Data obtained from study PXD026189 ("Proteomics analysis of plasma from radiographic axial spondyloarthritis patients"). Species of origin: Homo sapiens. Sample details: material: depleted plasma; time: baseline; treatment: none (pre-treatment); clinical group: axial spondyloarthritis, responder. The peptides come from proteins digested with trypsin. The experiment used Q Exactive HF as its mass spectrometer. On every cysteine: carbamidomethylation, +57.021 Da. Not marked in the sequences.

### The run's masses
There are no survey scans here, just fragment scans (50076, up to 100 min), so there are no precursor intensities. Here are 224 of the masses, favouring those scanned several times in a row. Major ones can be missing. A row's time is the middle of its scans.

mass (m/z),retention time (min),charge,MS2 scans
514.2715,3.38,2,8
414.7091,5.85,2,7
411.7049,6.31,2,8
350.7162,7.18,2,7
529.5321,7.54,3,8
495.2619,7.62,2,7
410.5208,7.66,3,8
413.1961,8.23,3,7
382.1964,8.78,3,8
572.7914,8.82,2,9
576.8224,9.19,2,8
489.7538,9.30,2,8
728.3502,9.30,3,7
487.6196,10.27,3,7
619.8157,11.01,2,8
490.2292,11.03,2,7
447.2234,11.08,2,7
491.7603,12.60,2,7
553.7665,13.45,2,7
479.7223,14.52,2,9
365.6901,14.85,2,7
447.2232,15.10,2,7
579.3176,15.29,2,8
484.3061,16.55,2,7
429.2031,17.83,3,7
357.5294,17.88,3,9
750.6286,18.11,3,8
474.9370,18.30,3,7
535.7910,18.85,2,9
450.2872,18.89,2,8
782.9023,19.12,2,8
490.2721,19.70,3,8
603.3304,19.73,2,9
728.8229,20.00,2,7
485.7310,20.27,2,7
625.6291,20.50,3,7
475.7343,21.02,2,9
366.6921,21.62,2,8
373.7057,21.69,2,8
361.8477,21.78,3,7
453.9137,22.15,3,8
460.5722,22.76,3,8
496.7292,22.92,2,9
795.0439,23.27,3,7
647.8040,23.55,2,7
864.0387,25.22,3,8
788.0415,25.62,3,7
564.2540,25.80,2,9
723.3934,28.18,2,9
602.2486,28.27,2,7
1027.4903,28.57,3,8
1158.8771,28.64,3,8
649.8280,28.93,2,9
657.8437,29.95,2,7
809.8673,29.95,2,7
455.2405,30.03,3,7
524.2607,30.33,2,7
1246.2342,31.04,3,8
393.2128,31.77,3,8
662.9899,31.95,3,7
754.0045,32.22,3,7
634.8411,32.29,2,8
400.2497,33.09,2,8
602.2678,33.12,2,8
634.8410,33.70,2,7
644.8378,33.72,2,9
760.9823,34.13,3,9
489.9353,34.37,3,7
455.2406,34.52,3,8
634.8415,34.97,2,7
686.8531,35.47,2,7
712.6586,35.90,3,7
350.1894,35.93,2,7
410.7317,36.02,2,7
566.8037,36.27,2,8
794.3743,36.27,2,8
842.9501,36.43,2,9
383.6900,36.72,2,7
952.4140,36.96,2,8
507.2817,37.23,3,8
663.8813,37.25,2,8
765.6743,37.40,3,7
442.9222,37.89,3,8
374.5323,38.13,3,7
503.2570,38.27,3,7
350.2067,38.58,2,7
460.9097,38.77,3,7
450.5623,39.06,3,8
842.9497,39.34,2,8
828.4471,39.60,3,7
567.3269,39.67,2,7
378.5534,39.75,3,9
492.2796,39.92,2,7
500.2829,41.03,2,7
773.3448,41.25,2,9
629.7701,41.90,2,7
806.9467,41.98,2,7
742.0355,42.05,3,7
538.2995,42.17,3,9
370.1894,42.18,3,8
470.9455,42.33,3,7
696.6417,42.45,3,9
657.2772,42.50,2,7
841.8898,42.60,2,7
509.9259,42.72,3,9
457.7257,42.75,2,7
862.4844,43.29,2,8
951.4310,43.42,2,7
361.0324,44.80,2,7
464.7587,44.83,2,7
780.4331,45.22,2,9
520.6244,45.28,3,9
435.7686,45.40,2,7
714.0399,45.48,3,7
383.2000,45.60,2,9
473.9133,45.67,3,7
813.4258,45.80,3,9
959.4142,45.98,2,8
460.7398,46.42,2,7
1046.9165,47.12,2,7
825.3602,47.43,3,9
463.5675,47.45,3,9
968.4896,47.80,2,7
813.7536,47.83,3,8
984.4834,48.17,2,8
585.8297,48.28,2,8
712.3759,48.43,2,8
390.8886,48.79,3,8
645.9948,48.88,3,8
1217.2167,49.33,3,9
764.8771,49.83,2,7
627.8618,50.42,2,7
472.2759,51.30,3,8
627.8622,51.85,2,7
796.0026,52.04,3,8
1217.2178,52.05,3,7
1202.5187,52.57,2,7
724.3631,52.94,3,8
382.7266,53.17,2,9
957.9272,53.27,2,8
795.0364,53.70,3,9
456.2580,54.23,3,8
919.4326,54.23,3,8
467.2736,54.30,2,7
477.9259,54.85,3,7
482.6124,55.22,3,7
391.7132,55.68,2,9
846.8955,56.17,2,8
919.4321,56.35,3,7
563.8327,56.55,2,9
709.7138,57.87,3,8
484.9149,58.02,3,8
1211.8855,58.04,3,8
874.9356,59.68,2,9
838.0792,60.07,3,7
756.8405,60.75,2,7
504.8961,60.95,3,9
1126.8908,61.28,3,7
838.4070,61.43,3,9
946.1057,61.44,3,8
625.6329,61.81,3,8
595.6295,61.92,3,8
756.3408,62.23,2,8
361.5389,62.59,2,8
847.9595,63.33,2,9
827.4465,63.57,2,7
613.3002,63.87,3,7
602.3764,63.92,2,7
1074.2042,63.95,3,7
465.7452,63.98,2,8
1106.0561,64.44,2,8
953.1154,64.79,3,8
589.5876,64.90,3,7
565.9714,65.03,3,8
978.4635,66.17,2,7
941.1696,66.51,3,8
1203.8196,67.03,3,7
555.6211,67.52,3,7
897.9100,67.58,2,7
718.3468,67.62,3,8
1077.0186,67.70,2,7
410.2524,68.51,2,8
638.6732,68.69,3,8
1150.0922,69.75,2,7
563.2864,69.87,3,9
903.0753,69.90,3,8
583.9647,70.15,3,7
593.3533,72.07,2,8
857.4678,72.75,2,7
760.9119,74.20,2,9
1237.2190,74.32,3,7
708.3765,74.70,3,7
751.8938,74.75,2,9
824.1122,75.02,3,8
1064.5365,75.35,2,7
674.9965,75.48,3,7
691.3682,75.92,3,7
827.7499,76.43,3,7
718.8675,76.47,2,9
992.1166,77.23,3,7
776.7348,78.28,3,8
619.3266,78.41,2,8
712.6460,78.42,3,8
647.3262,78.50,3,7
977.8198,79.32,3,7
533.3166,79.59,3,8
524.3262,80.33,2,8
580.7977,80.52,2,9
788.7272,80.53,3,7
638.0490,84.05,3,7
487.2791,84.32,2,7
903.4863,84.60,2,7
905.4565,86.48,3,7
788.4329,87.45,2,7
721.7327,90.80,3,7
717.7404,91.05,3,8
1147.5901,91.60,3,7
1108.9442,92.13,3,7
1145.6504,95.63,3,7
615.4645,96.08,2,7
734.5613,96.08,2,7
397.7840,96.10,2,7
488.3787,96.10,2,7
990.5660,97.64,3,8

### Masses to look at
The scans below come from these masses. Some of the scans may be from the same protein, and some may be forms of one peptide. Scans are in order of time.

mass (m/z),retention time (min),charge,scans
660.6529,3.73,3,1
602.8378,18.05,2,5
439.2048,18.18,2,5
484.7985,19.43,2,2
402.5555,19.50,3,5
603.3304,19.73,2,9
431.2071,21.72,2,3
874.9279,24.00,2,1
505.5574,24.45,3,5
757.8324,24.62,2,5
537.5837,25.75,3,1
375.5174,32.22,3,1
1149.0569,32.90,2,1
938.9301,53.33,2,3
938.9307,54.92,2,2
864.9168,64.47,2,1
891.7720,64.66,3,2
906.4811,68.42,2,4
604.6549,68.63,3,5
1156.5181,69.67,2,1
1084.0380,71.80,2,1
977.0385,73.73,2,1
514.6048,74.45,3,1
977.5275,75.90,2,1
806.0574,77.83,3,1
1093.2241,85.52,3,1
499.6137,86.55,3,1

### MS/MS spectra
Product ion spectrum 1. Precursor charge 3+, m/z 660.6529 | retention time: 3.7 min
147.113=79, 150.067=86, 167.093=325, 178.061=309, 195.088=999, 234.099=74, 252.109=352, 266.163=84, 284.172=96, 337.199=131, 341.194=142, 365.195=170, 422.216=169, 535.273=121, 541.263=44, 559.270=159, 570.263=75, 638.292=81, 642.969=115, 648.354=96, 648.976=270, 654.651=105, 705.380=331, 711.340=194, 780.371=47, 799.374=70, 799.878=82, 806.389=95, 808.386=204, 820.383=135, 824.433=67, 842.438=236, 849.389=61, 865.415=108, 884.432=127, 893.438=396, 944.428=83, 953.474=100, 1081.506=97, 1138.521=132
Possible identities:
1. GHGLGHGHEQQHGLGHGHK - 99%
Explained peaks:
147.113=79 [y1], 150.067=86 [unknown], 167.093=325 [a2], 178.061=309 [unknown], 195.088=999 [b2], 234.099=74 [b3-H2O], 252.109=352 [b3], 266.163=84 [y2-H2O], 284.172=96 [y2], 337.199=131 [a4], 341.194=142 [y3], 365.195=170 [b4], 422.216=169 [b5], 535.273=121 [y5], 541.263=44 [b6-H2O], 559.270=159 [b6], 570.263=75 [unknown], 638.292=81 [b12^2+], 642.969=115 [unknown], 648.354=96 [y6], 648.976=270 [unknown], 654.651=105 [prec-H2O^3+], 705.380=331 [y7], 711.340=194 [y13^2+], 780.371=47 [unknown], 799.374=70 [y15-H2O^2+], 799.878=82 [y15-NH3^2+], 806.389=95 [unknown], 808.386=204 [y15^2+], 820.383=135 [b16^2+], 824.433=67 [unknown], 842.438=236 [y8], 849.389=61 [unknown], 865.415=108 [unknown], 884.432=127 [y17-H2O^2+], 893.438=396 [y17^2+], 944.428=83 [unknown], 953.474=100 [y9-NH3], 1081.506=97 [unknown], 1138.521=132 [b11]

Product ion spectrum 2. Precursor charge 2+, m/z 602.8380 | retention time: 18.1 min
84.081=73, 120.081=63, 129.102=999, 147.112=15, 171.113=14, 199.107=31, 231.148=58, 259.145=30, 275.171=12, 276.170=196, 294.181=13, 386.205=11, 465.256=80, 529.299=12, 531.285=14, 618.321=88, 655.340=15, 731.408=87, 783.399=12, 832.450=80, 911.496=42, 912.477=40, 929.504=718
Possible identities:
1. FKPTLSQQQK - 99%
Explained peaks:
84.081=73 [imm K-NH3], 120.081=63 [imm F], 129.102=999 [y1-H2O], 147.112=15 [y1], 171.113=14 [int. PT-CO], 199.107=31 [int. PT], 231.148=58 [unknown], 259.145=30 [b2-NH3], 275.171=12 [y2], 276.170=196 [b2], 294.181=13 [b5^2+], 386.205=11 [y3-NH3], 465.256=80 [y8^2+], 529.299=12 [y9^2+], 531.285=14 [y4], 618.321=88 [y5], 655.340=15 [int. PTLSQQ], 731.408=87 [y6], 783.399=12 [unknown], 832.450=80 [y7], 911.496=42 [y8-H2O], 912.477=40 [unknown], 929.504=718 [y8]

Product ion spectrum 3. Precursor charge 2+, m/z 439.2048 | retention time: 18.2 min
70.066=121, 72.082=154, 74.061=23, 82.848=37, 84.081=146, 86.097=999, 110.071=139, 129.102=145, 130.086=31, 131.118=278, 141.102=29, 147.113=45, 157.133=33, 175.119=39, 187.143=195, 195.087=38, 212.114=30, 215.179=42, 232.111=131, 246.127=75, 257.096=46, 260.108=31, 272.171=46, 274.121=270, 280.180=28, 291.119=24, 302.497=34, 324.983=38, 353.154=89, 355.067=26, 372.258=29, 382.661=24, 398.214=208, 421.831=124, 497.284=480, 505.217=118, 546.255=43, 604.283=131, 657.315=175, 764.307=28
Possible identities:
1. ICVGCP(ox)R - 30%
2. another sequence or form - 70%
Explained peaks:
70.066=121 [imm P], 72.082=154 [imm V], 74.061=23 [unknown], 82.848=37 [unknown], 84.081=146 [unknown], 86.097=999 [imm L/I], 110.071=139 [unknown], 129.102=145 [unknown], 130.086=31 [unknown], 131.118=278 [unknown], 141.102=29 [unknown], 147.113=45 [unknown], 157.133=33 [unknown], 175.119=39 [y1], 187.143=195 [unknown], 195.087=38 [unknown], 212.114=30 [unknown], 215.179=42 [unknown], 232.111=131 [unknown], 246.127=75 [a2], 257.096=46 [unknown], 260.108=31 [unknown], 272.171=46 [unknown], 274.121=270 [b2], 280.180=28 [unknown], 291.119=24 [unknown], 302.497=34 [unknown], 324.983=38 [unknown], 353.154=89 [unknown], 355.067=26 [unknown], 372.258=29 [unknown], 382.661=24 [y6^2+], 398.214=208 [unknown], 421.831=124 [unknown], 497.284=480 [unknown], 505.217=118 [y4], 546.255=43 [unknown], 604.283=131 [y5], 657.315=175 [unknown], 764.307=28 [y6]

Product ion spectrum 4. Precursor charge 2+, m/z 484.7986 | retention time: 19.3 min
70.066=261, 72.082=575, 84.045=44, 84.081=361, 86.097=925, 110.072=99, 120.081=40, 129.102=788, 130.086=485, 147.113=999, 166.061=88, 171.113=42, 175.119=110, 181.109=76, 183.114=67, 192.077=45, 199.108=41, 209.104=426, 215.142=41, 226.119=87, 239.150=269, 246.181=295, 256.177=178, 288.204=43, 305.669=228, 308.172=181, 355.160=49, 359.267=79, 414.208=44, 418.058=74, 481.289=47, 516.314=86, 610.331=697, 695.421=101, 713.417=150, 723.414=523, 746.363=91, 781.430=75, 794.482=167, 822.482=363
Possible identities:
1. VRPQQ(deam)LVK - 90%
2. VRPQ(deam)QLVK - 5%
The peaks do not settle the modification site.
Explained peaks for the first candidate:
70.066=261 [imm P], 72.082=575 [imm V], 84.045=44 [imm Q-NH3], 84.081=361 [imm K-NH3], 86.097=925 [imm L/I], 110.072=99 [unknown], 120.081=40 [unknown], 129.102=788 [y1-H2O], 130.086=485 [y1-NH3], 147.113=999 [y1], 166.061=88 [unknown], 171.113=42 [unknown], 175.119=110 [unknown], 181.109=76 [unknown], 183.114=67 [unknown], 192.077=45 [unknown], 199.108=41 [unknown], 209.104=426 [unknown], 215.142=41 [unknown], 226.119=87 [int. PQ], 239.150=269 [b2-NH3], 246.181=295 [y2], 256.177=178 [b2], 288.204=43 [unknown], 305.669=228 [b5^2+], 308.172=181 [unknown], 355.160=49 [int. PQQ(deam)], 359.267=79 [y3], 414.208=44 [unknown], 418.058=74 [unknown], 481.289=47 [b4], 516.314=86 [unknown], 610.331=697 [b5], 695.421=101 [a6], 713.417=150 [y6], 723.414=523 [b6], 746.363=91 [unknown], 781.430=75 [unknown], 794.482=167 [unknown], 822.482=363 [b7]

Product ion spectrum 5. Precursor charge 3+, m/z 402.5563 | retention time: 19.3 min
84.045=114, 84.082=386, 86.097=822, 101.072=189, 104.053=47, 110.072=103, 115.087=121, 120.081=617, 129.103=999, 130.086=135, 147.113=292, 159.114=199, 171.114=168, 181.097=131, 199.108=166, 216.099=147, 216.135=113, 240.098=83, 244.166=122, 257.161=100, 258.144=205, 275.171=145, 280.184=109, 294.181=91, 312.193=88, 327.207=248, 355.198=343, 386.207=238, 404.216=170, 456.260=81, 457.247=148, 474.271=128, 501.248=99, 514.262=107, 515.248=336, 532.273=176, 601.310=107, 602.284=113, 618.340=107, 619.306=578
Relative to scan 2, this peptide measures about 0.99 Da heavier. Recurring here: scan 2's b5^2+, y1 and y2. Shifted by that mass: that scan's y4 to 532.273, y5 to 619.306.
Possible identities:
1. FKPTLSQQ(deam)QK - 95%
Explained peaks:
84.045=114 [imm Q-NH3], 84.082=386 [imm K-NH3], 86.097=822 [imm L/I], 101.072=189 [imm Q], 104.053=47 [unknown], 110.072=103 [unknown], 115.087=121 [unknown], 120.081=617 [imm F], 129.103=999 [y1-H2O], 130.086=135 [y1-NH3], 147.113=292 [y1], 159.114=199 [unknown], 171.114=168 [int. PT-CO], 181.097=131 [int. PT-H2O], 199.108=166 [int. PT], 216.099=147 [int. SQ], 216.135=113 [unknown], 240.098=83 [unknown], 244.166=122 [unknown], 257.161=100 [y2-H2O], 258.144=205 [y2-NH3], 275.171=145 [y2], 280.184=109 [unknown], 294.181=91 [b5^2+], 312.193=88 [int. PTL], 327.207=248 [unknown], 355.198=343 [unknown], 386.207=238 [y3-H2O], 404.216=170 [y3], 456.260=81 [b4-H2O], 457.247=148 [b4-NH3], 474.271=128 [b4], 501.248=99 [unknown], 514.262=107 [y4-H2O], 515.248=336 [y4-NH3], 532.273=176 [y4], 601.310=107 [unknown], 602.284=113 [y5-NH3], 618.340=107 [unknown], 619.306=578 [y5]

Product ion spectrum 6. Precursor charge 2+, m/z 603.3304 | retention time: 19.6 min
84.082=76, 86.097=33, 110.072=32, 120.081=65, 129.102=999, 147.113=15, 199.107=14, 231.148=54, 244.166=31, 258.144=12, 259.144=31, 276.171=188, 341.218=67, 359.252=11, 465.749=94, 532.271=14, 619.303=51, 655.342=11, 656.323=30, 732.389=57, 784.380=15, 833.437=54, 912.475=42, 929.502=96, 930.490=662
Possible identities:
1. FKPTLSQQQ(deam)K - 40%
2. FKPTLSQ(deam)QQK - 35%
3. FKPTLSQQ(deam)QK - 25%
The peaks do not settle the modification site.
Explained peaks for the first candidate:
84.082=76 [imm K-NH3], 86.097=33 [imm L/I], 110.072=32 [unknown], 120.081=65 [imm F], 129.102=999 [y1-H2O], 147.113=15 [y1], 199.107=14 [int. PT], 231.148=54 [unknown], 244.166=31 [unknown], 258.144=12 [y2-H2O], 259.144=31 [b2-NH3], 276.171=188 [b2], 341.218=67 [unknown], 359.252=11 [unknown], 465.749=94 [b8^2+], 532.271=14 [y4], 619.303=51 [y5], 655.342=11 [int. PTLSQQ], 656.323=30 [unknown], 732.389=57 [y6], 784.380=15 [unknown], 833.437=54 [y7], 912.475=42 [y8-H2O], 929.502=96 [unknown], 930.490=662 [b8]

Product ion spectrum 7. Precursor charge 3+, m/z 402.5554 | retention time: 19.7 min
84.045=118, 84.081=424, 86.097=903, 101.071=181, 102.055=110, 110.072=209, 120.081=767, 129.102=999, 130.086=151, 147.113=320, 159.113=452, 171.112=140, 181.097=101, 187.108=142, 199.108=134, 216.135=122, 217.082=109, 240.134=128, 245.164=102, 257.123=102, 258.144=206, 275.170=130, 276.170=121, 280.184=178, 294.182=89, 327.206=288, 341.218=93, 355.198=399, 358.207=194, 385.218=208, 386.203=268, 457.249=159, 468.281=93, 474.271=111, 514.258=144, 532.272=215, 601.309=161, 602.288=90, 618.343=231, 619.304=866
The same precursor as scan 5 and at about the same time. A modification may sit on another residue here, which would move the fragments between the two sites. Shared peaks include that scan's b4, b5^2+, y1, y2, y4 and y5.
Possible identities:
1. FKPTLSQ(deam)QQK - 85%
2. FKPTLSQQ(deam)QK - 10%
The peaks do not settle the modification site.
Explained peaks for the first candidate:
84.045=118 [imm Q-NH3], 84.081=424 [imm K-NH3], 86.097=903 [imm L/I], 101.071=181 [imm Q], 102.055=110 [unknown], 110.072=209 [unknown], 120.081=767 [imm F], 129.102=999 [y1-H2O], 130.086=151 [y1-NH3], 147.113=320 [y1], 159.113=452 [unknown], 171.112=140 [int. PT-CO], 181.097=101 [int. PT-H2O], 187.108=142 [unknown], 199.108=134 [int. PT], 216.135=122 [unknown], 217.082=109 [int. SQ(deam)], 240.134=128 [unknown], 245.164=102 [unknown], 257.123=102 [int. QQ], 258.144=206 [y2-NH3], 275.170=130 [y2], 276.170=121 [b2], 280.184=178 [unknown], 294.182=89 [b5^2+], 327.206=288 [unknown], 341.218=93 [unknown], 355.198=399 [unknown], 358.207=194 [unknown], 385.218=208 [y3-H2O], 386.203=268 [y3-NH3], 457.249=159 [unknown], 468.281=93 [unknown], 474.271=111 [b4], 514.258=144 [y4-H2O], 532.272=215 [y4], 601.309=161 [unknown], 602.288=90 [unknown], 618.343=231 [unknown], 619.304=866 [y5]

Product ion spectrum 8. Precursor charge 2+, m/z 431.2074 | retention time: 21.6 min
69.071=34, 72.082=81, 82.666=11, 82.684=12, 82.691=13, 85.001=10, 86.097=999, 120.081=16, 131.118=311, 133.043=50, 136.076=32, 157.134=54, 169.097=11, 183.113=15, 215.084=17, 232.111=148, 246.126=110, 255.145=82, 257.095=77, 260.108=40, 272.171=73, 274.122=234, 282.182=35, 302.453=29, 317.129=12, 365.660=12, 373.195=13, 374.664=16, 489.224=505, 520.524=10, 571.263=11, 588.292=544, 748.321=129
Possible identities:
1. ICVGCPR - 99%
Explained peaks:
69.071=34 [unknown], 72.082=81 [imm V], 82.666=11 [unknown], 82.684=12 [unknown], 82.691=13 [unknown], 85.001=10 [unknown], 86.097=999 [imm L/I], 120.081=16 [unknown], 131.118=311 [unknown], 133.043=50 [imm C(cam)], 136.076=32 [unknown], 157.134=54 [unknown], 169.097=11 [unknown], 183.113=15 [unknown], 215.084=17 [unknown], 232.111=148 [int. CV-CO], 246.126=110 [a2], 255.145=82 [y2-NH3], 257.095=77 [unknown], 260.108=40 [int. CV], 272.171=73 [y2], 274.122=234 [b2], 282.182=35 [unknown], 302.453=29 [unknown], 317.129=12 [int. CVG], 365.660=12 [unknown], 373.195=13 [b3], 374.664=16 [y6^2+], 489.224=505 [y4], 520.524=10 [unknown], 571.263=11 [y5-NH3], 588.292=544 [y5], 748.321=129 [y6]

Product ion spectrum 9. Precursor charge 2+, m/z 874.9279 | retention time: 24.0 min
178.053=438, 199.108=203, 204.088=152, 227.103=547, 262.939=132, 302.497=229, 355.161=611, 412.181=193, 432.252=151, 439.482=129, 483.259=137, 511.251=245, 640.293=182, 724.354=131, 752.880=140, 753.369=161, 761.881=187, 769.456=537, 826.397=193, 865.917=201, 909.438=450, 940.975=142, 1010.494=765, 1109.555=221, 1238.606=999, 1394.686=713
Possible identities:
1. PEQGVEVTGQYEREK - 99%
Explained peaks:
178.053=438 [unknown], 199.108=203 [a2], 204.088=152 [unknown], 227.103=547 [b2], 262.939=132 [unknown], 302.497=229 [unknown], 355.161=611 [b3], 412.181=193 [b4], 432.252=151 [y3], 439.482=129 [unknown], 483.259=137 [a5], 511.251=245 [b5], 640.293=182 [b6], 724.354=131 [y5], 752.880=140 [y13-H2O^2+], 753.369=161 [y13-NH3^2+], 761.881=187 [y13^2+], 769.456=537 [unknown], 826.397=193 [y14^2+], 865.917=201 [prec-H2O^2+], 909.438=450 [y7], 940.975=142 [unknown], 1010.494=765 [y8], 1109.555=221 [y9], 1238.606=999 [y10], 1394.686=713 [y12]

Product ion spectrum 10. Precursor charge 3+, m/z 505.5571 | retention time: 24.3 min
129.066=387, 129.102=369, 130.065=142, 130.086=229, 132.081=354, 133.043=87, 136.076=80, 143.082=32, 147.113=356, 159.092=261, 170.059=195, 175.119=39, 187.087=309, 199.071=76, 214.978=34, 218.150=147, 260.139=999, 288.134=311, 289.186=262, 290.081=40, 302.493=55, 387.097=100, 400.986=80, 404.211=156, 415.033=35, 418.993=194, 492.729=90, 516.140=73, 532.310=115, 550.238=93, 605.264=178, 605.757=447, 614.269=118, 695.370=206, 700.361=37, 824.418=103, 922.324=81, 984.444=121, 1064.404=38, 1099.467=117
Possible identities:
1. TWQDCEYKDAAK - 98%
Explained peaks:
129.066=387 [unknown], 129.102=369 [y1-H2O], 130.065=142 [unknown], 130.086=229 [y1-NH3], 132.081=354 [unknown], 133.043=87 [imm C(cam)], 136.076=80 [imm Y], 143.082=32 [int. AA], 147.113=356 [y1], 159.092=261 [imm W], 170.059=195 [unknown], 175.119=39 [unknown], 187.087=309 [unknown], 199.071=76 [unknown], 214.978=34 [unknown], 218.150=147 [y2], 260.139=999 [a2], 288.134=311 [b2], 289.186=262 [y3], 290.081=40 [int. CE], 302.493=55 [unknown], 387.097=100 [unknown], 400.986=80 [unknown], 404.211=156 [y4], 415.033=35 [unknown], 418.993=194 [unknown], 492.729=90 [y8^2+], 516.140=73 [unknown], 532.310=115 [y5], 550.238=93 [y9^2+], 605.264=178 [y10-H2O^2+], 605.757=447 [y10-NH3^2+], 614.269=118 [y10^2+], 695.370=206 [y6], 700.361=37 [unknown], 824.418=103 [y7], 922.324=81 [unknown], 984.444=121 [y8], 1064.404=38 [unknown], 1099.467=117 [y9]

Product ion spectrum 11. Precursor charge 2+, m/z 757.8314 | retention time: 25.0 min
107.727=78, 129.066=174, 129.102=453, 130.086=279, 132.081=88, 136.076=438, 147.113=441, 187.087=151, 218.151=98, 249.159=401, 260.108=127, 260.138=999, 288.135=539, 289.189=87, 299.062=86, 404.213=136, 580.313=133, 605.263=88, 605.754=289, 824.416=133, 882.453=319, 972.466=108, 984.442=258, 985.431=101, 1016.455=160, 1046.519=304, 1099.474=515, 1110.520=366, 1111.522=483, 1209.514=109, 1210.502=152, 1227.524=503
The same neutral mass as scan 10, in a different charge state. Recurring here: scan 10's b2, y1, y2, y3, y4, y7, y8 and y9.
Possible identities:
1. TWQDCEYKDAAK - 99%
Explained peaks:
107.727=78 [unknown], 129.066=174 [unknown], 129.102=453 [y1-H2O], 130.086=279 [y1-NH3], 132.081=88 [unknown], 136.076=438 [imm Y], 147.113=441 [y1], 187.087=151 [unknown], 218.151=98 [y2], 249.159=401 [unknown], 260.108=127 [unknown], 260.138=999 [a2], 288.135=539 [b2], 289.189=87 [y3], 299.062=86 [unknown], 404.213=136 [y4], 580.313=133 [unknown], 605.263=88 [y10-H2O^2+], 605.754=289 [y10-NH3^2+], 824.416=133 [y7], 882.453=319 [unknown], 972.466=108 [unknown], 984.442=258 [y8], 985.431=101 [unknown], 1016.455=160 [unknown], 1046.519=304 [unknown], 1099.474=515 [y9], 1110.520=366 [unknown], 1111.522=483 [unknown], 1209.514=109 [y10-H2O], 1210.502=152 [y10-NH3], 1227.524=503 [y10]

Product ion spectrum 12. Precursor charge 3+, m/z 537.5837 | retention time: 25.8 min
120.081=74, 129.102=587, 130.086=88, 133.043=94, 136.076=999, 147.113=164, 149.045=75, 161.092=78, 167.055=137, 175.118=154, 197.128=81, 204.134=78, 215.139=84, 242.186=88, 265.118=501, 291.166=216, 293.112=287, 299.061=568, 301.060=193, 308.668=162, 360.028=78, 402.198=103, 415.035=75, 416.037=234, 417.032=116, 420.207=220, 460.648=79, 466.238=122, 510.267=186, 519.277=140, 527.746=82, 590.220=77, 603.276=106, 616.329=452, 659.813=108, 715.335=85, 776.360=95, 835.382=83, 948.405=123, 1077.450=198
Possible identities:
1. YEIKEGDCPVQ(deam)SGK - 99%
Explained peaks:
120.081=74 [unknown], 129.102=587 [y1-H2O], 130.086=88 [y1-NH3], 133.043=94 [imm C(cam)], 136.076=999 [imm Y], 147.113=164 [y1], 149.045=75 [unknown], 161.092=78 [unknown], 167.055=137 [unknown], 175.118=154 [unknown], 197.128=81 [int. PV], 204.134=78 [y2], 215.139=84 [unknown], 242.186=88 [int. IK], 265.118=501 [a2], 291.166=216 [y3], 293.112=287 [b2], 299.061=568 [unknown], 301.060=193 [unknown], 308.668=162 [y6^2+], 360.028=78 [unknown], 402.198=103 [y4-H2O], 415.035=75 [unknown], 416.037=234 [unknown], 417.032=116 [unknown], 420.207=220 [y4], 460.648=79 [unknown], 466.238=122 [unknown], 510.267=186 [unknown], 519.277=140 [y5], 527.746=82 [unknown], 590.220=77 [unknown], 603.276=106 [y11^2+], 616.329=452 [y6], 659.813=108 [y12^2+], 715.335=85 [y13-H2O^2+], 776.360=95 [y7], 835.382=83 [b7], 948.405=123 [y9], 1077.450=198 [y10]

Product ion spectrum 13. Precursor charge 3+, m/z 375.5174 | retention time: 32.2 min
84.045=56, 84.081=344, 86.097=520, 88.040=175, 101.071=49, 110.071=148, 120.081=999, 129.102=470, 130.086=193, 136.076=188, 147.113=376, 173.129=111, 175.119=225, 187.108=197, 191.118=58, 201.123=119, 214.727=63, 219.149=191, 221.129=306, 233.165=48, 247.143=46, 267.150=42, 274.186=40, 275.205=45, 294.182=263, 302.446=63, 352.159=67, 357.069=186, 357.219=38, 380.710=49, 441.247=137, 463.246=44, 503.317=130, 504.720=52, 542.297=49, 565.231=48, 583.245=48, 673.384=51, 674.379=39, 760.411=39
Possible identities:
1. N(deam)VHSGSTFFK - 95%
Explained peaks:
84.045=56 [unknown], 84.081=344 [imm K-NH3], 86.097=520 [unknown], 88.040=175 [a1], 101.071=49 [unknown], 110.071=148 [imm H], 120.081=999 [imm F], 129.102=470 [y1-H2O], 130.086=193 [y1-NH3], 136.076=188 [unknown], 147.113=376 [y1], 173.129=111 [unknown], 175.119=225 [unknown], 187.108=197 [a2], 191.118=58 [unknown], 201.123=119 [unknown], 214.727=63 [unknown], 219.149=191 [unknown], 221.129=306 [y3^2+], 233.165=48 [unknown], 247.143=46 [unknown], 267.150=42 [unknown], 274.186=40 [unknown], 275.205=45 [unknown], 294.182=263 [y2], 302.446=63 [unknown], 352.159=67 [b3], 357.069=186 [unknown], 357.219=38 [unknown], 380.710=49 [unknown], 441.247=137 [y3], 463.246=44 [unknown], 503.317=130 [unknown], 504.720=52 [unknown], 542.297=49 [y4], 565.231=48 [b6-H2O], 583.245=48 [b6], 673.384=51 [unknown], 674.379=39 [unknown], 760.411=39 [unknown]

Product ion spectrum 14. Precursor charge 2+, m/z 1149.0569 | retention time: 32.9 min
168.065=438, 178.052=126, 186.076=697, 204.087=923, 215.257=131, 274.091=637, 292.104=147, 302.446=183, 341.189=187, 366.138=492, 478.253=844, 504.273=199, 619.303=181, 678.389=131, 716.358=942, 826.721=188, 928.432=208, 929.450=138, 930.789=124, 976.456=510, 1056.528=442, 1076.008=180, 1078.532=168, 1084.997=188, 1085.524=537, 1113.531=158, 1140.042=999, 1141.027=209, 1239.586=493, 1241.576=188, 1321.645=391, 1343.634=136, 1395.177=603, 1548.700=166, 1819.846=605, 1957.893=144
Possible identities:
1. FKLDDDLEHQGGHVLDHGHK - 90%
Explained peaks:
168.065=438 [unknown], 178.052=126 [unknown], 186.076=697 [unknown], 204.087=923 [unknown], 215.257=131 [unknown], 274.091=637 [unknown], 292.104=147 [unknown], 302.446=183 [unknown], 341.189=187 [y3], 366.138=492 [unknown], 478.253=844 [y4], 504.273=199 [b4], 619.303=181 [b5], 678.389=131 [unknown], 716.358=942 [unknown], 826.721=188 [unknown], 928.432=208 [unknown], 929.450=138 [unknown], 930.789=124 [unknown], 976.456=510 [b8], 1056.528=442 [y10], 1076.008=180 [b19^2+], 1078.532=168 [unknown], 1084.997=188 [unknown], 1085.524=537 [a9], 1113.531=158 [b9], 1140.042=999 [prec-H2O^2+], 1141.027=209 [unknown], 1239.586=493 [unknown], 1241.576=188 [b10], 1321.645=391 [y12], 1343.634=136 [unknown], 1395.177=603 [unknown], 1548.700=166 [unknown], 1819.846=605 [b16], 1957.893=144 [unknown]

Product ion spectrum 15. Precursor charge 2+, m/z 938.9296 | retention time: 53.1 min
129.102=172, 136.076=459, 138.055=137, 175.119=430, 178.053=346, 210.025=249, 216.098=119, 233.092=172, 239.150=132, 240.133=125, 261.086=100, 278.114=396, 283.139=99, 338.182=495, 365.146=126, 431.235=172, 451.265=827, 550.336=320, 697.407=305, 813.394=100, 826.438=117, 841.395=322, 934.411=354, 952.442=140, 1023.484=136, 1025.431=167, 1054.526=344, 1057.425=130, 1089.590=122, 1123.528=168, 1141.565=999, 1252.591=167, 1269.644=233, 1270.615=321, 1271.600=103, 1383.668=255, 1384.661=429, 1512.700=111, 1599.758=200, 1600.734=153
Possible identities:
1. YNSQ(deam)NQSNNQ(deam)FVLYR - 35%
2. YNSQNQ(deam)SNNQ(deam)FVLYR - 35%
3. YNSQN(deam)QSNNQ(deam)FVLYR - 20%
The peaks do not settle the modification site.
Explained peaks for the first candidate:
129.102=172 [unknown], 136.076=459 [imm Y], 138.055=137 [unknown], 175.119=430 [y1], 178.053=346 [unknown], 210.025=249 [unknown], 216.098=119 [int. QS], 233.092=172 [unknown], 239.150=132 [unknown], 240.133=125 [unknown], 261.086=100 [b2-NH3], 278.114=396 [b2], 283.139=99 [unknown], 338.182=495 [y2], 365.146=126 [b3], 431.235=172 [unknown], 451.265=827 [y3], 550.336=320 [y4], 697.407=305 [y5], 813.394=100 [unknown], 826.438=117 [y6], 841.395=322 [unknown], 934.411=354 [unknown], 952.442=140 [unknown], 1023.484=136 [unknown], 1025.431=167 [unknown], 1054.526=344 [y8], 1057.425=130 [unknown], 1089.590=122 [unknown], 1123.528=168 [unknown], 1141.565=999 [y9], 1252.591=167 [y10-NH3], 1269.644=233 [y10], 1270.615=321 [unknown], 1271.600=103 [unknown], 1383.668=255 [y11], 1384.661=429 [y11 13C], 1512.700=111 [y12], 1599.758=200 [y13], 1600.734=153 [unknown]

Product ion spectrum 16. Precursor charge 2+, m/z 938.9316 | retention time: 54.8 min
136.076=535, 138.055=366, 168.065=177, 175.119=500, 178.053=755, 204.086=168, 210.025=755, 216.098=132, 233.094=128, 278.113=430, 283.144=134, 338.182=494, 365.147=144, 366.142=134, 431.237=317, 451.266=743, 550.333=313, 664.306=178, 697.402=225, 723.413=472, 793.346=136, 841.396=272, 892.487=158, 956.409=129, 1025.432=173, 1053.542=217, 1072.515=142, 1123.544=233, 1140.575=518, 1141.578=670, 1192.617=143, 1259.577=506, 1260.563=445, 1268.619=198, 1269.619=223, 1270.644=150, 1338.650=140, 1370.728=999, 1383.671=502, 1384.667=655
Possible identities:
1. YNSQNQ(deam)SNNQFVLYR with an M+1 precursor - 40%
2. YNSQN(deam)QSNNQFVLYR with an M+1 precursor - 25%
3. YNSQ(deam)NQ(deam)SNNQFVLYR - 15%
4. YNSQN(deam)Q(deam)SNNQFVLYR - 5%
5. another sequence or form - 15%
Explained peaks for the first candidate:
136.076=535 [imm Y], 138.055=366 [unknown], 168.065=177 [unknown], 175.119=500 [y1], 178.053=755 [unknown], 204.086=168 [unknown], 210.025=755 [unknown], 216.098=132 [unknown], 233.094=128 [unknown], 278.113=430 [b2], 283.144=134 [unknown], 338.182=494 [y2], 365.147=144 [b3], 366.142=134 [unknown], 431.237=317 [unknown], 451.266=743 [y3], 550.333=313 [y4], 664.306=178 [unknown], 697.402=225 [y5], 723.413=472 [unknown], 793.346=136 [unknown], 841.396=272 [unknown], 892.487=158 [unknown], 956.409=129 [unknown], 1025.432=173 [unknown], 1053.542=217 [y8], 1072.515=142 [unknown], 1123.544=233 [y9-NH3], 1140.575=518 [y9], 1141.578=670 [y9 13C], 1192.617=143 [unknown], 1259.577=506 [unknown], 1260.563=445 [unknown], 1268.619=198 [unknown], 1269.619=223 [y10], 1270.644=150 [unknown], 1338.650=140 [unknown], 1370.728=999 [unknown], 1383.671=502 [y11], 1384.667=655 [y11 13C]

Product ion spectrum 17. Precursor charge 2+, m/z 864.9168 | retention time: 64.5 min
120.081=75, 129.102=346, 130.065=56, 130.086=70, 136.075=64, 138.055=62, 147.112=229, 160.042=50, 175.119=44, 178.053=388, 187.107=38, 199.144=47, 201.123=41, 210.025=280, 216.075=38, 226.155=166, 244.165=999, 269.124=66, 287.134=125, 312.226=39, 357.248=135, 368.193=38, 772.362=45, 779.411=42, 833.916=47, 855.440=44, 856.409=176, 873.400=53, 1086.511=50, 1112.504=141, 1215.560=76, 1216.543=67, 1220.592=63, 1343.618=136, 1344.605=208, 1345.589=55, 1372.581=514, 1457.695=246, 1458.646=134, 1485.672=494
Possible identities:
1. ANTVQEATFQMELPK plus a sodium ion in place of a proton (+21.982 Da), site not determined - 90%
Explained peaks:
120.081=75 [imm F], 129.102=346 [y1-H2O], 130.065=56 [unknown], 130.086=70 [y1-NH3], 136.075=64 [unknown], 138.055=62 [unknown], 147.112=229 [y1], 160.042=50 [unknown], 175.119=44 [unknown], 178.053=388 [unknown], 187.107=38 [unknown], 199.144=47 [unknown], 201.123=41 [int. TV], 210.025=280 [unknown], 216.075=38 [unknown], 226.155=166 [y2-H2O], 244.165=999 [y2], 269.124=66 [b3-H2O], 287.134=125 [b3], 312.226=39 [unknown], 357.248=135 [y3], 368.193=38 [b4-H2O], 772.362=45 [y13^2+], 779.411=42 [unknown], 833.916=47 [unknown], 855.440=44 [unknown], 856.409=176 [prec-NH3^2+], 873.400=53 [unknown], 1086.511=50 [y9], 1112.504=141 [unknown], 1215.560=76 [y10], 1216.543=67 [unknown], 1220.592=63 [unknown], 1343.618=136 [y11], 1344.605=208 [unknown], 1345.589=55 [unknown], 1372.581=514 [b12], 1457.695=246 [unknown], 1458.646=134 [unknown], 1485.672=494 [b13]

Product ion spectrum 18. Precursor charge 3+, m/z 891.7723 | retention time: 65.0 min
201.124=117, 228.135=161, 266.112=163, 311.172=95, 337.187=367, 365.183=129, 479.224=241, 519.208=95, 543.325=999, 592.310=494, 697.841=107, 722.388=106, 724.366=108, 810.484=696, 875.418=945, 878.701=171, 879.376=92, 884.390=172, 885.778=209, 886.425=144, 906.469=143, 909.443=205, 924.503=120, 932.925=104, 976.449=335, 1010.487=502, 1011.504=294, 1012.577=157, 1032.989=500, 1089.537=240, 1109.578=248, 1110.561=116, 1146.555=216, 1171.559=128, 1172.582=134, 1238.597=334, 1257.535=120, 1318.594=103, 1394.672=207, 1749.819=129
Compared with scan 9, this peptide measures about 924.45 Da heavier. Recurring here: scan 9's y5, y7, y8, y9, y10 and y12.
Possible identities:
1. QGPVNLLSDPEQ(deam)GVEVTGQYEREK - 95%
Explained peaks:
201.124=117 [int. LS], 228.135=161 [int. NL], 266.112=163 [b3-NH3], 311.172=95 [int. PVN], 337.187=367 [unknown], 365.183=129 [b4-NH3], 479.224=241 [b5-NH3], 519.208=95 [unknown], 543.325=999 [unknown], 592.310=494 [b6-NH3], 697.841=107 [y12^2+], 722.388=106 [unknown], 724.366=108 [y5], 810.484=696 [unknown], 875.418=945 [y15^2+], 878.701=171 [unknown], 879.376=92 [unknown], 884.390=172 [unknown], 885.778=209 [prec-H2O^3+], 886.425=144 [unknown], 906.469=143 [b9-H2O], 909.443=205 [y7], 924.503=120 [unknown], 932.925=104 [y16^2+], 976.449=335 [y17^2+], 1010.487=502 [y8], 1011.504=294 [unknown], 1012.577=157 [unknown], 1032.989=500 [y18^2+], 1089.537=240 [y19^2+], 1109.578=248 [y9], 1110.561=116 [unknown], 1146.555=216 [y20^2+], 1171.559=128 [unknown], 1172.582=134 [unknown], 1238.597=334 [y10], 1257.535=120 [unknown], 1318.594=103 [unknown], 1394.672=207 [y12], 1749.819=129 [y15]

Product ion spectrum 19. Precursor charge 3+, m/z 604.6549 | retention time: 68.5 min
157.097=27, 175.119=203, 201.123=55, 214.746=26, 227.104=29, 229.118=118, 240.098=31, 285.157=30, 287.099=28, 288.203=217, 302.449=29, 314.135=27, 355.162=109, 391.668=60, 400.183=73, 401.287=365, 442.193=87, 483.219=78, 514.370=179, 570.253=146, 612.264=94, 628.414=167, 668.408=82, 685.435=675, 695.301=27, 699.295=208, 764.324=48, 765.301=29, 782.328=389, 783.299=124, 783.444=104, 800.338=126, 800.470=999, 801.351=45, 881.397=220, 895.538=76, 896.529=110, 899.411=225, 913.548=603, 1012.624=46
Possible identities:
1. SPEQQETVLDGNLIIR - 99%
Explained peaks:
157.097=27 [a2], 175.119=203 [y1], 201.123=55 [int. TV], 214.746=26 [unknown], 227.104=29 [int. PE], 229.118=118 [int. LD], 240.098=31 [unknown], 285.157=30 [int. GNL], 287.099=28 [int. DGN], 288.203=217 [y2], 302.449=29 [unknown], 314.135=27 [b3], 355.162=109 [int. PEQ], 391.668=60 [unknown], 400.183=73 [int. LDGN], 401.287=365 [y3], 442.193=87 [b4], 483.219=78 [int. PEQQ], 514.370=179 [y4], 570.253=146 [b5], 612.264=94 [int. PEQQE], 628.414=167 [y5], 668.408=82 [y6-NH3], 685.435=675 [y6], 695.301=27 [unknown], 699.295=208 [b6], 764.324=48 [unknown], 765.301=29 [unknown], 782.328=389 [b7-H2O], 783.299=124 [unknown], 783.444=104 [unknown], 800.338=126 [b7], 800.470=999 [unknown], 801.351=45 [unknown], 881.397=220 [b8-H2O], 895.538=76 [y8-H2O], 896.529=110 [unknown], 899.411=225 [b8], 913.548=603 [y8], 1012.624=46 [y9]

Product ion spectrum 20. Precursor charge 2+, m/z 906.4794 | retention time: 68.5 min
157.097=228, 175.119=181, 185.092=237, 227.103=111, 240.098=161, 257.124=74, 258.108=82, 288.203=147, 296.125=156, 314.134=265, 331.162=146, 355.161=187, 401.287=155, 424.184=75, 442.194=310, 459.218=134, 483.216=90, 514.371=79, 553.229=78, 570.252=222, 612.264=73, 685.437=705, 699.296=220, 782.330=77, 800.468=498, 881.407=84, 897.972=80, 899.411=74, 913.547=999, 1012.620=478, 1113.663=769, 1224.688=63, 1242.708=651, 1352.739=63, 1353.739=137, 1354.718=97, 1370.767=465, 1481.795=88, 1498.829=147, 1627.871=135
The same neutral mass as scan 19, at another charge and at about the same time. Shared peaks include that scan's b8, y1, y2, y3, y4, y6, y8 and y9.
Possible identities:
1. SPEQQETVLDGNLIIR - 99%
Explained peaks:
157.097=228 [a2], 175.119=181 [y1], 185.092=237 [b2], 227.103=111 [int. PE], 240.098=161 [int. EQ-H2O], 257.124=74 [int. QQ], 258.108=82 [int. EQ], 288.203=147 [y2], 296.125=156 [b3-H2O], 314.134=265 [b3], 331.162=146 [unknown], 355.161=187 [int. PEQ], 401.287=155 [y3], 424.184=75 [b4-H2O], 442.194=310 [b4], 459.218=134 [unknown], 483.216=90 [int. PEQQ], 514.371=79 [y4], 553.229=78 [b5-NH3], 570.252=222 [b5], 612.264=73 [int. PEQQE], 685.437=705 [y6], 699.296=220 [b6], 782.330=77 [b7-H2O], 800.468=498 [y7], 881.407=84 [b8-H2O], 897.972=80 [prec-NH3^2+], 899.411=74 [b8], 913.547=999 [y8], 1012.620=478 [y9], 1113.663=769 [y10], 1224.688=63 [y11-H2O], 1242.708=651 [y11], 1352.739=63 [unknown], 1353.739=137 [y12-NH3], 1354.718=97 [unknown], 1370.767=465 [y12], 1481.795=88 [y13-NH3], 1498.829=147 [y13], 1627.871=135 [y14]

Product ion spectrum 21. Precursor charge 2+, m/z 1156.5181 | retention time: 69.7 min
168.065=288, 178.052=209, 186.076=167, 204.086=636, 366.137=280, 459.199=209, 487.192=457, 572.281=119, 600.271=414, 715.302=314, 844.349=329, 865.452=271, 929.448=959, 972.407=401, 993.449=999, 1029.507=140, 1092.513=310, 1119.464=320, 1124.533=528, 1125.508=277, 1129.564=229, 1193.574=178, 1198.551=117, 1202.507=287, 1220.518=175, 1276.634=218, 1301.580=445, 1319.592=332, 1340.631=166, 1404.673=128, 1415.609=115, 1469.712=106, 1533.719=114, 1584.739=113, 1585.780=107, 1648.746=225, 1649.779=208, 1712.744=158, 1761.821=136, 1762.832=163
Possible identities:
1. DSFHLDEQFTVPVEM(ox)M(ox)QAR - 90%
Explained peaks:
168.065=288 [unknown], 178.052=209 [unknown], 186.076=167 [unknown], 204.086=636 [unknown], 366.137=280 [unknown], 459.199=209 [a4], 487.192=457 [b4], 572.281=119 [a5], 600.271=414 [b5], 715.302=314 [b6], 844.349=329 [b7], 865.452=271 [unknown], 929.448=959 [y8-CH4SO], 972.407=401 [b8], 993.449=999 [y8], 1029.507=140 [unknown], 1092.513=310 [y9], 1119.464=320 [b9], 1124.533=528 [unknown], 1125.508=277 [unknown], 1129.564=229 [y10-CH4SO], 1193.574=178 [y10], 1198.551=117 [unknown], 1202.507=287 [b10-H2O], 1220.518=175 [b10], 1276.634=218 [y11-CH4SO], 1301.580=445 [b11-H2O], 1319.592=332 [b11], 1340.631=166 [y11], 1404.673=128 [unknown], 1415.609=115 [unknown], 1469.712=106 [unknown], 1533.719=114 [unknown], 1584.739=113 [unknown], 1585.780=107 [unknown], 1648.746=225 [unknown], 1649.779=208 [unknown], 1712.744=158 [y14], 1761.821=136 [unknown], 1762.832=163 [unknown]

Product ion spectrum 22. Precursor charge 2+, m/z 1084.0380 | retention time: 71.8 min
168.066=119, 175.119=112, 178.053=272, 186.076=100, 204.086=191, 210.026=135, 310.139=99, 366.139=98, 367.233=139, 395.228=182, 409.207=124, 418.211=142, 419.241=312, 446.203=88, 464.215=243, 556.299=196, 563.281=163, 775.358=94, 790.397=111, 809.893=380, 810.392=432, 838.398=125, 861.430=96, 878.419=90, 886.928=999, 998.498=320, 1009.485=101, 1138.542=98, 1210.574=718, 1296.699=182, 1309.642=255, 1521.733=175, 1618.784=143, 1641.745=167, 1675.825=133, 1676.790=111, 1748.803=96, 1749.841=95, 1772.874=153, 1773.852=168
Possible identities:
1. (pyro)-QLGLPGPPDVPDHAAYHPFR - 99%
Explained peaks:
168.066=119 [unknown], 175.119=112 [y1], 178.053=272 [unknown], 186.076=100 [unknown], 204.086=191 [unknown], 210.026=135 [unknown], 310.139=99 [int. PPD], 366.139=98 [unknown], 367.233=139 [a4], 395.228=182 [b4], 409.207=124 [int. PPDV], 418.211=142 [unknown], 419.241=312 [y3], 446.203=88 [unknown], 464.215=243 [int. PGPPD], 556.299=196 [y4], 563.281=163 [int. PGPPDV], 775.358=94 [unknown], 790.397=111 [y6], 809.893=380 [y14^2+], 810.392=432 [y14^2+ 13C], 838.398=125 [y15^2+], 861.430=96 [y7], 878.419=90 [y16-NH3^2+], 886.928=999 [y16^2+], 998.498=320 [y8], 1009.485=101 [unknown], 1138.542=98 [unknown], 1210.574=718 [y10], 1296.699=182 [unknown], 1309.642=255 [y11], 1521.733=175 [y13], 1618.784=143 [y14], 1641.745=167 [unknown], 1675.825=133 [unknown], 1676.790=111 [unknown], 1748.803=96 [unknown], 1749.841=95 [unknown], 1772.874=153 [unknown], 1773.852=168 [unknown]

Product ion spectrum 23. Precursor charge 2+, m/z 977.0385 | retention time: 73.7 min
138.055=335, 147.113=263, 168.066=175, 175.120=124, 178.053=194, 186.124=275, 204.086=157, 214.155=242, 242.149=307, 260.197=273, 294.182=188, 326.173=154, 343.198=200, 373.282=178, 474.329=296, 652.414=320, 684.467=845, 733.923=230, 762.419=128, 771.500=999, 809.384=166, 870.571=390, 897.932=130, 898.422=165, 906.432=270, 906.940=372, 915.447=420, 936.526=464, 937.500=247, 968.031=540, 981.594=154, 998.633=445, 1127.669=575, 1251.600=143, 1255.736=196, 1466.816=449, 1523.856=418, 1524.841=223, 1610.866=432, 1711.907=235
Possible identities:
1. QLTSGPNQEQVSPLTLLK - 99%
Explained peaks:
138.055=335 [unknown], 147.113=263 [y1], 168.066=175 [unknown], 175.120=124 [unknown], 178.053=194 [unknown], 186.124=275 [unknown], 204.086=157 [unknown], 214.155=242 [a2], 242.149=307 [b2], 260.197=273 [y2], 294.182=188 [unknown], 326.173=154 [b3-NH3], 343.198=200 [b3], 373.282=178 [y3], 474.329=296 [y4], 652.414=320 [unknown], 684.467=845 [y6], 733.923=230 [y13^2+], 762.419=128 [y14^2+], 771.500=999 [y7], 809.384=166 [b8-NH3], 870.571=390 [y8], 897.932=130 [unknown], 898.422=165 [unknown], 906.432=270 [unknown], 906.940=372 [unknown], 915.447=420 [unknown], 936.526=464 [unknown], 937.500=247 [unknown], 968.031=540 [prec-H2O^2+], 981.594=154 [y9-NH3], 998.633=445 [y9], 1127.669=575 [y10], 1251.600=143 [b12-H2O], 1255.736=196 [y11], 1466.816=449 [y13], 1523.856=418 [y14], 1524.841=223 [unknown], 1610.866=432 [y15], 1711.907=235 [y16]

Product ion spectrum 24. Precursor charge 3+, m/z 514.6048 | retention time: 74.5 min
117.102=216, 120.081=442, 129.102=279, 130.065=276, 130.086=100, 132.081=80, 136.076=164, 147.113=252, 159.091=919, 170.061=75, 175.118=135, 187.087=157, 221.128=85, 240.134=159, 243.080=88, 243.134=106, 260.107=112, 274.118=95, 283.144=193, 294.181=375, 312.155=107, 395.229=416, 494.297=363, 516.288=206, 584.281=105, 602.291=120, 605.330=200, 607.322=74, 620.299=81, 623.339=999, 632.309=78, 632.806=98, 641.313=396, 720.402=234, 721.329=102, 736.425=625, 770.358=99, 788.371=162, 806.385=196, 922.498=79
Possible identities:
1. EKAGFSWIEVTFK - 99%
Explained peaks:
117.102=216 [unknown], 120.081=442 [imm F], 129.102=279 [y1-H2O], 130.065=276 [unknown], 130.086=100 [y1-NH3], 132.081=80 [unknown], 136.076=164 [unknown], 147.113=252 [y1], 159.091=919 [imm W], 170.061=75 [unknown], 175.118=135 [unknown], 187.087=157 [unknown], 221.128=85 [unknown], 240.134=159 [b2-H2O], 243.080=88 [unknown], 243.134=106 [int. IE], 260.107=112 [unknown], 274.118=95 [int. SW], 283.144=193 [unknown], 294.181=375 [y2], 312.155=107 [b3-NH3], 395.229=416 [y3], 494.297=363 [y4], 516.288=206 [unknown], 584.281=105 [unknown], 602.291=120 [b6-H2O], 605.330=200 [y5-H2O], 607.322=74 [y10^2+], 620.299=81 [b6], 623.339=999 [y5], 632.309=78 [unknown], 632.806=98 [unknown], 641.313=396 [unknown], 720.402=234 [unknown], 721.329=102 [unknown], 736.425=625 [y6], 770.358=99 [unknown], 788.371=162 [b7-H2O], 806.385=196 [b7], 922.498=79 [y7]

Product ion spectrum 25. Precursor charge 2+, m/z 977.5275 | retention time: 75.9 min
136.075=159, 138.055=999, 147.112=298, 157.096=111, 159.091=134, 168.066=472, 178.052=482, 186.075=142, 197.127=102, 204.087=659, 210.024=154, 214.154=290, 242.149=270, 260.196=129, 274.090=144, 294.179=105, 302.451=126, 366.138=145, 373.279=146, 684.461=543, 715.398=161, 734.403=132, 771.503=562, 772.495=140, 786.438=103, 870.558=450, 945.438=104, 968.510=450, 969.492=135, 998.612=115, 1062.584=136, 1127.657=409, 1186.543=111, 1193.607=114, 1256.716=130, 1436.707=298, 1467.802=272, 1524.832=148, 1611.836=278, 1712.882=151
Against scan 23, the neutral mass is about 0.98 Da heavier. The peaks in common include scan 23's y1, y2, y3, y6, y7, y8, y9 and y10. Shifted by that mass, divided by the ion's charge: scan 23's y11 to 1256.716, y13 to 1467.802, y13^2+ to 734.403, y14 to 1524.832, y15 to 1611.836.
Possible identities:
1. QLTSGPNQ(deam)EQVSPLTLLK - 85%
2. QLTSGPN(deam)QEQVSPLTLLK - 10%
The peaks do not settle the modification site.
Explained peaks for the first candidate:
136.075=159 [unknown], 138.055=999 [unknown], 147.112=298 [y1], 157.096=111 [unknown], 159.091=134 [unknown], 168.066=472 [unknown], 178.052=482 [unknown], 186.075=142 [unknown], 197.127=102 [unknown], 204.087=659 [unknown], 210.024=154 [unknown], 214.154=290 [a2], 242.149=270 [b2], 260.196=129 [y2], 274.090=144 [unknown], 294.179=105 [unknown], 302.451=126 [unknown], 366.138=145 [unknown], 373.279=146 [y3], 684.461=543 [y6], 715.398=161 [unknown], 734.403=132 [y13^2+], 771.503=562 [y7], 772.495=140 [unknown], 786.438=103 [unknown], 870.558=450 [y8], 945.438=104 [unknown], 968.510=450 [prec-H2O^2+], 969.492=135 [unknown], 998.612=115 [y9], 1062.584=136 [unknown], 1127.657=409 [y10], 1186.543=111 [unknown], 1193.607=114 [unknown], 1256.716=130 [y11], 1436.707=298 [unknown], 1467.802=272 [y13], 1524.832=148 [y14], 1611.836=278 [y15], 1712.882=151 [y16]

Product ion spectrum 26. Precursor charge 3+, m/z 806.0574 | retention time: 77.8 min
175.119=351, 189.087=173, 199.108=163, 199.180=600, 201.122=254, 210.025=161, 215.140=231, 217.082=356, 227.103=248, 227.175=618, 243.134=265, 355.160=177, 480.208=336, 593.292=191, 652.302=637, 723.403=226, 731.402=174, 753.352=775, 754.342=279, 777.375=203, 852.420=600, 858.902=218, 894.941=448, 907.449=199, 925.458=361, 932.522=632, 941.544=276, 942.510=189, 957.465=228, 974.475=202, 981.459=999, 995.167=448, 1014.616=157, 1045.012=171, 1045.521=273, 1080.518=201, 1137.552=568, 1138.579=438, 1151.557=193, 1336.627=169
Compared with scan 18, this peptide measures about 257.14 Da lighter. Shifted by that mass: that scan's y7 to 652.302 (y5 here), y8 to 753.352 (y6 here), y9 to 852.420 (y7 here), y10 to 981.459 (y8 here), y12 to 1137.552 (y10 here).
Possible identities:
1. QGPVN(deam)LLSDPEQGVEVTGQYER - 75%
2. Q(deam)GPVNLLSDPEQGVEVTGQYER - 10%
3. another sequence or form - 15%
The peaks do not settle the modification site.
Explained peaks for the first candidate:
175.119=351 [y1], 189.087=173 [unknown], 199.108=163 [int. PE-CO], 199.180=600 [int. LL-CO], 201.122=254 [int. LS], 210.025=161 [unknown], 215.140=231 [unknown], 217.082=356 [unknown], 227.103=248 [int. PE], 227.175=618 [int. LL], 243.134=265 [unknown], 355.160=177 [int. PEQ], 480.208=336 [b5-NH3], 593.292=191 [b6-NH3], 652.302=637 [y5], 723.403=226 [b7], 731.402=174 [unknown], 753.352=775 [y6], 754.342=279 [unknown], 777.375=203 [unknown], 852.420=600 [y7], 858.902=218 [unknown], 894.941=448 [unknown], 907.449=199 [b9-H2O], 925.458=361 [b9], 932.522=632 [unknown], 941.544=276 [unknown], 942.510=189 [unknown], 957.465=228 [unknown], 974.475=202 [unknown], 981.459=999 [y8], 995.167=448 [unknown], 1014.616=157 [unknown], 1045.012=171 [unknown], 1045.521=273 [unknown], 1080.518=201 [y9], 1137.552=568 [y10], 1138.579=438 [unknown], 1151.557=193 [b11], 1336.627=169 [b13]

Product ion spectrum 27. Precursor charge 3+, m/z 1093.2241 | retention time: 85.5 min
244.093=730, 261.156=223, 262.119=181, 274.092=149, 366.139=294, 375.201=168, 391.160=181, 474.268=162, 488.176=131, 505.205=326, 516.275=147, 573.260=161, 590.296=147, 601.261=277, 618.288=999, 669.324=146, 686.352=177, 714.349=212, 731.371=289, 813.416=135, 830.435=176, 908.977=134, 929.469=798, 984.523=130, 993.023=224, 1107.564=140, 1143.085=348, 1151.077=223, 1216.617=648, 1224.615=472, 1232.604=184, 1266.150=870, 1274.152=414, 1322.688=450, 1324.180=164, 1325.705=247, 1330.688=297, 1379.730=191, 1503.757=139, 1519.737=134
Possible identities:
1. DQFNLIVFSTEATQW(ox)RPSLVPASAENVNK - 25%
2. another sequence or form - 75%
Explained peaks:
244.093=730 [b2], 261.156=223 [y2], 262.119=181 [int. FN], 274.092=149 [unknown], 366.139=294 [unknown], 375.201=168 [int. FNL], 391.160=181 [b3], 474.268=162 [y4], 488.176=131 [b4-NH3], 505.205=326 [b4], 516.275=147 [unknown], 573.260=161 [unknown], 590.296=147 [a5], 601.261=277 [b5-NH3], 618.288=999 [b5], 669.324=146 [unknown], 686.352=177 [unknown], 714.349=212 [b6-NH3], 731.371=289 [b6], 813.416=135 [b7-NH3], 830.435=176 [b7], 908.977=134 [unknown], 929.469=798 [y9], 984.523=130 [unknown], 993.023=224 [unknown], 1107.564=140 [y20^2+], 1143.085=348 [unknown], 1151.077=223 [y21^2+], 1216.617=648 [unknown], 1224.615=472 [y22^2+], 1232.604=184 [unknown], 1266.150=870 [unknown], 1274.152=414 [y23^2+], 1322.688=450 [unknown], 1324.180=164 [unknown], 1325.705=247 [y13], 1330.688=297 [y24^2+], 1379.730=191 [unknown], 1503.757=139 [unknown], 1519.737=134 [unknown]

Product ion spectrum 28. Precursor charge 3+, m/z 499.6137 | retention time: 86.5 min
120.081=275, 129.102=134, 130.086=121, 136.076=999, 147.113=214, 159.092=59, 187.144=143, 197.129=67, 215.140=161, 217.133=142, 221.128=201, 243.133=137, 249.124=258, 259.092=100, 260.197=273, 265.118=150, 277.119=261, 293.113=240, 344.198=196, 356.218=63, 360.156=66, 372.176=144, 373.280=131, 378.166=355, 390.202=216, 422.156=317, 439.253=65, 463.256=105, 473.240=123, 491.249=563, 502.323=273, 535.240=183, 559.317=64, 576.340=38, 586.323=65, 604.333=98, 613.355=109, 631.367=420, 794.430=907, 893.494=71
Possible identities:
1. ITFELVYEELLK - 99%
Explained peaks:
120.081=275 [imm F], 129.102=134 [y1-H2O], 130.086=121 [y1-NH3], 136.076=999 [imm Y], 147.113=214 [y1], 159.092=59 [unknown], 187.144=143 [y3^2+], 197.129=67 [b2-H2O], 215.140=161 [b2], 217.133=142 [unknown], 221.128=201 [int. TF-CO], 243.133=137 [int. EL], 249.124=258 [int. TF], 259.092=100 [int. EE], 260.197=273 [y2], 265.118=150 [int. YE-CO], 277.119=261 [int. FE], 293.113=240 [int. YE], 344.198=196 [b3-H2O], 356.218=63 [int. ELL], 360.156=66 [int. TFE-H2O], 372.176=144 [int. EEL], 373.280=131 [y3], 378.166=355 [int. TFE], 390.202=216 [int. FEL], 422.156=317 [int. YEE], 439.253=65 [unknown], 463.256=105 [a4], 473.240=123 [b4-H2O], 491.249=563 [b4], 502.323=273 [y4], 535.240=183 [int. YEEL], 559.317=64 [unknown], 576.340=38 [a5], 586.323=65 [b5-H2O], 604.333=98 [b5], 613.355=109 [y5-H2O], 631.367=420 [y5], 794.430=907 [y6], 893.494=71 [y7]

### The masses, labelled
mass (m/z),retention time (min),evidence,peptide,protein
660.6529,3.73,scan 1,GHGLGHGHEQQHGLGHGHK,KNG1
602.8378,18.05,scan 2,FKPTLSQQQK,ITIH4
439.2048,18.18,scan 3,ICVGCP(ox)R (only a guess),"KNG1, if the peptide is right"
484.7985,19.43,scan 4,VRPQQ(deam)LVK (site uncertain),ITIH4
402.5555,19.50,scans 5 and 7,FKPTLSQQ(deam)QK,ITIH4
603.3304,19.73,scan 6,FKPTLSQQQ(deam)K (site uncertain),ITIH4
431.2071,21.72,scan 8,ICVGCPR,KNG1
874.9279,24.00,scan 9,PEQGVEVTGQYEREK,ITIH4
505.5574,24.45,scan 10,TWQDCEYKDAAK,KNG1
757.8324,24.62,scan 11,TWQDCEYKDAAK,KNG1
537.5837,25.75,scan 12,YEIKEGDCPVQ(deam)SGK,KNG1
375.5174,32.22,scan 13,N(deam)VHSGSTFFK,ITIH4
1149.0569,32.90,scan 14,FKLDDDLEHQGGHVLDHGHK,KNG1
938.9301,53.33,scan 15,YNSQ(deam)NQSNNQ(deam)FVLYR (site uncertain),KNG1
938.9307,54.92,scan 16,YNSQNQ(deam)SNNQFVLYR with an M+1 precursor (modification uncertain),KNG1
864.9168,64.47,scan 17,ANTVQEATFQMELPK + a sodium ion in place of a proton (+21.982 Da) (site open),ITIH4
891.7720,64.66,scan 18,QGPVNLLSDPEQ(deam)GVEVTGQYEREK,ITIH4
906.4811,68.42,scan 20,SPEQQETVLDGNLIIR,ITIH4
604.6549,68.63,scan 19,SPEQQETVLDGNLIIR,ITIH4
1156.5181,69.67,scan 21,DSFHLDEQFTVPVEM(ox)M(ox)QAR,SERPINF2
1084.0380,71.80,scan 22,(pyro)-QLGLPGPPDVPDHAAYHPFR,ITIH4
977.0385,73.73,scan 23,QLTSGPNQEQVSPLTLLK,SERPINF2
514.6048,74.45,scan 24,EKAGFSWIEVTFK,ITIH4
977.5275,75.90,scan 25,QLTSGPNQ(deam)EQVSPLTLLK (site uncertain),SERPINF2
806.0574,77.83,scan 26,QGPVN(deam)LLSDPEQGVEVTGQYER (site uncertain),ITIH4
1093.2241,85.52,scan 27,DQFNLIVFSTEATQW(ox)RPSLVPASAENVNK (only a guess),"ITIH4, if the peptide is right"
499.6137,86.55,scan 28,ITFELVYEELLK,ITIH4

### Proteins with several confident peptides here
- Scans 1, 8, 10, 11, 12, 14, 15 and 16: 6 peptides of Kininogen-1 (KNG1, P01042). These scans cover residues 44-58, 76-101, 263-269 and 458-496 of its 644 residues. Scan 3 may belong here too.
- Scans 2, 4, 5, 6, 7, 9, 13, 17, 18, 19, 20, 22, 24, 26 and 28: 11 peptides of Inter-alpha-trypsin inhibitor heavy chain H4 (ITIH4, Q14624). These scans cover residues 61-75, 140-151, 163-170, 215-240, 617-626, 669-688 and 754-788 of its 930 residues. Scan 27 may belong here too.
- Scans 21, 23 and 25: 2 peptides of Alpha-2-antiplasmin (SERPINF2, P08697). These scans cover residues 34-51 and 253-271 of its 491 residues.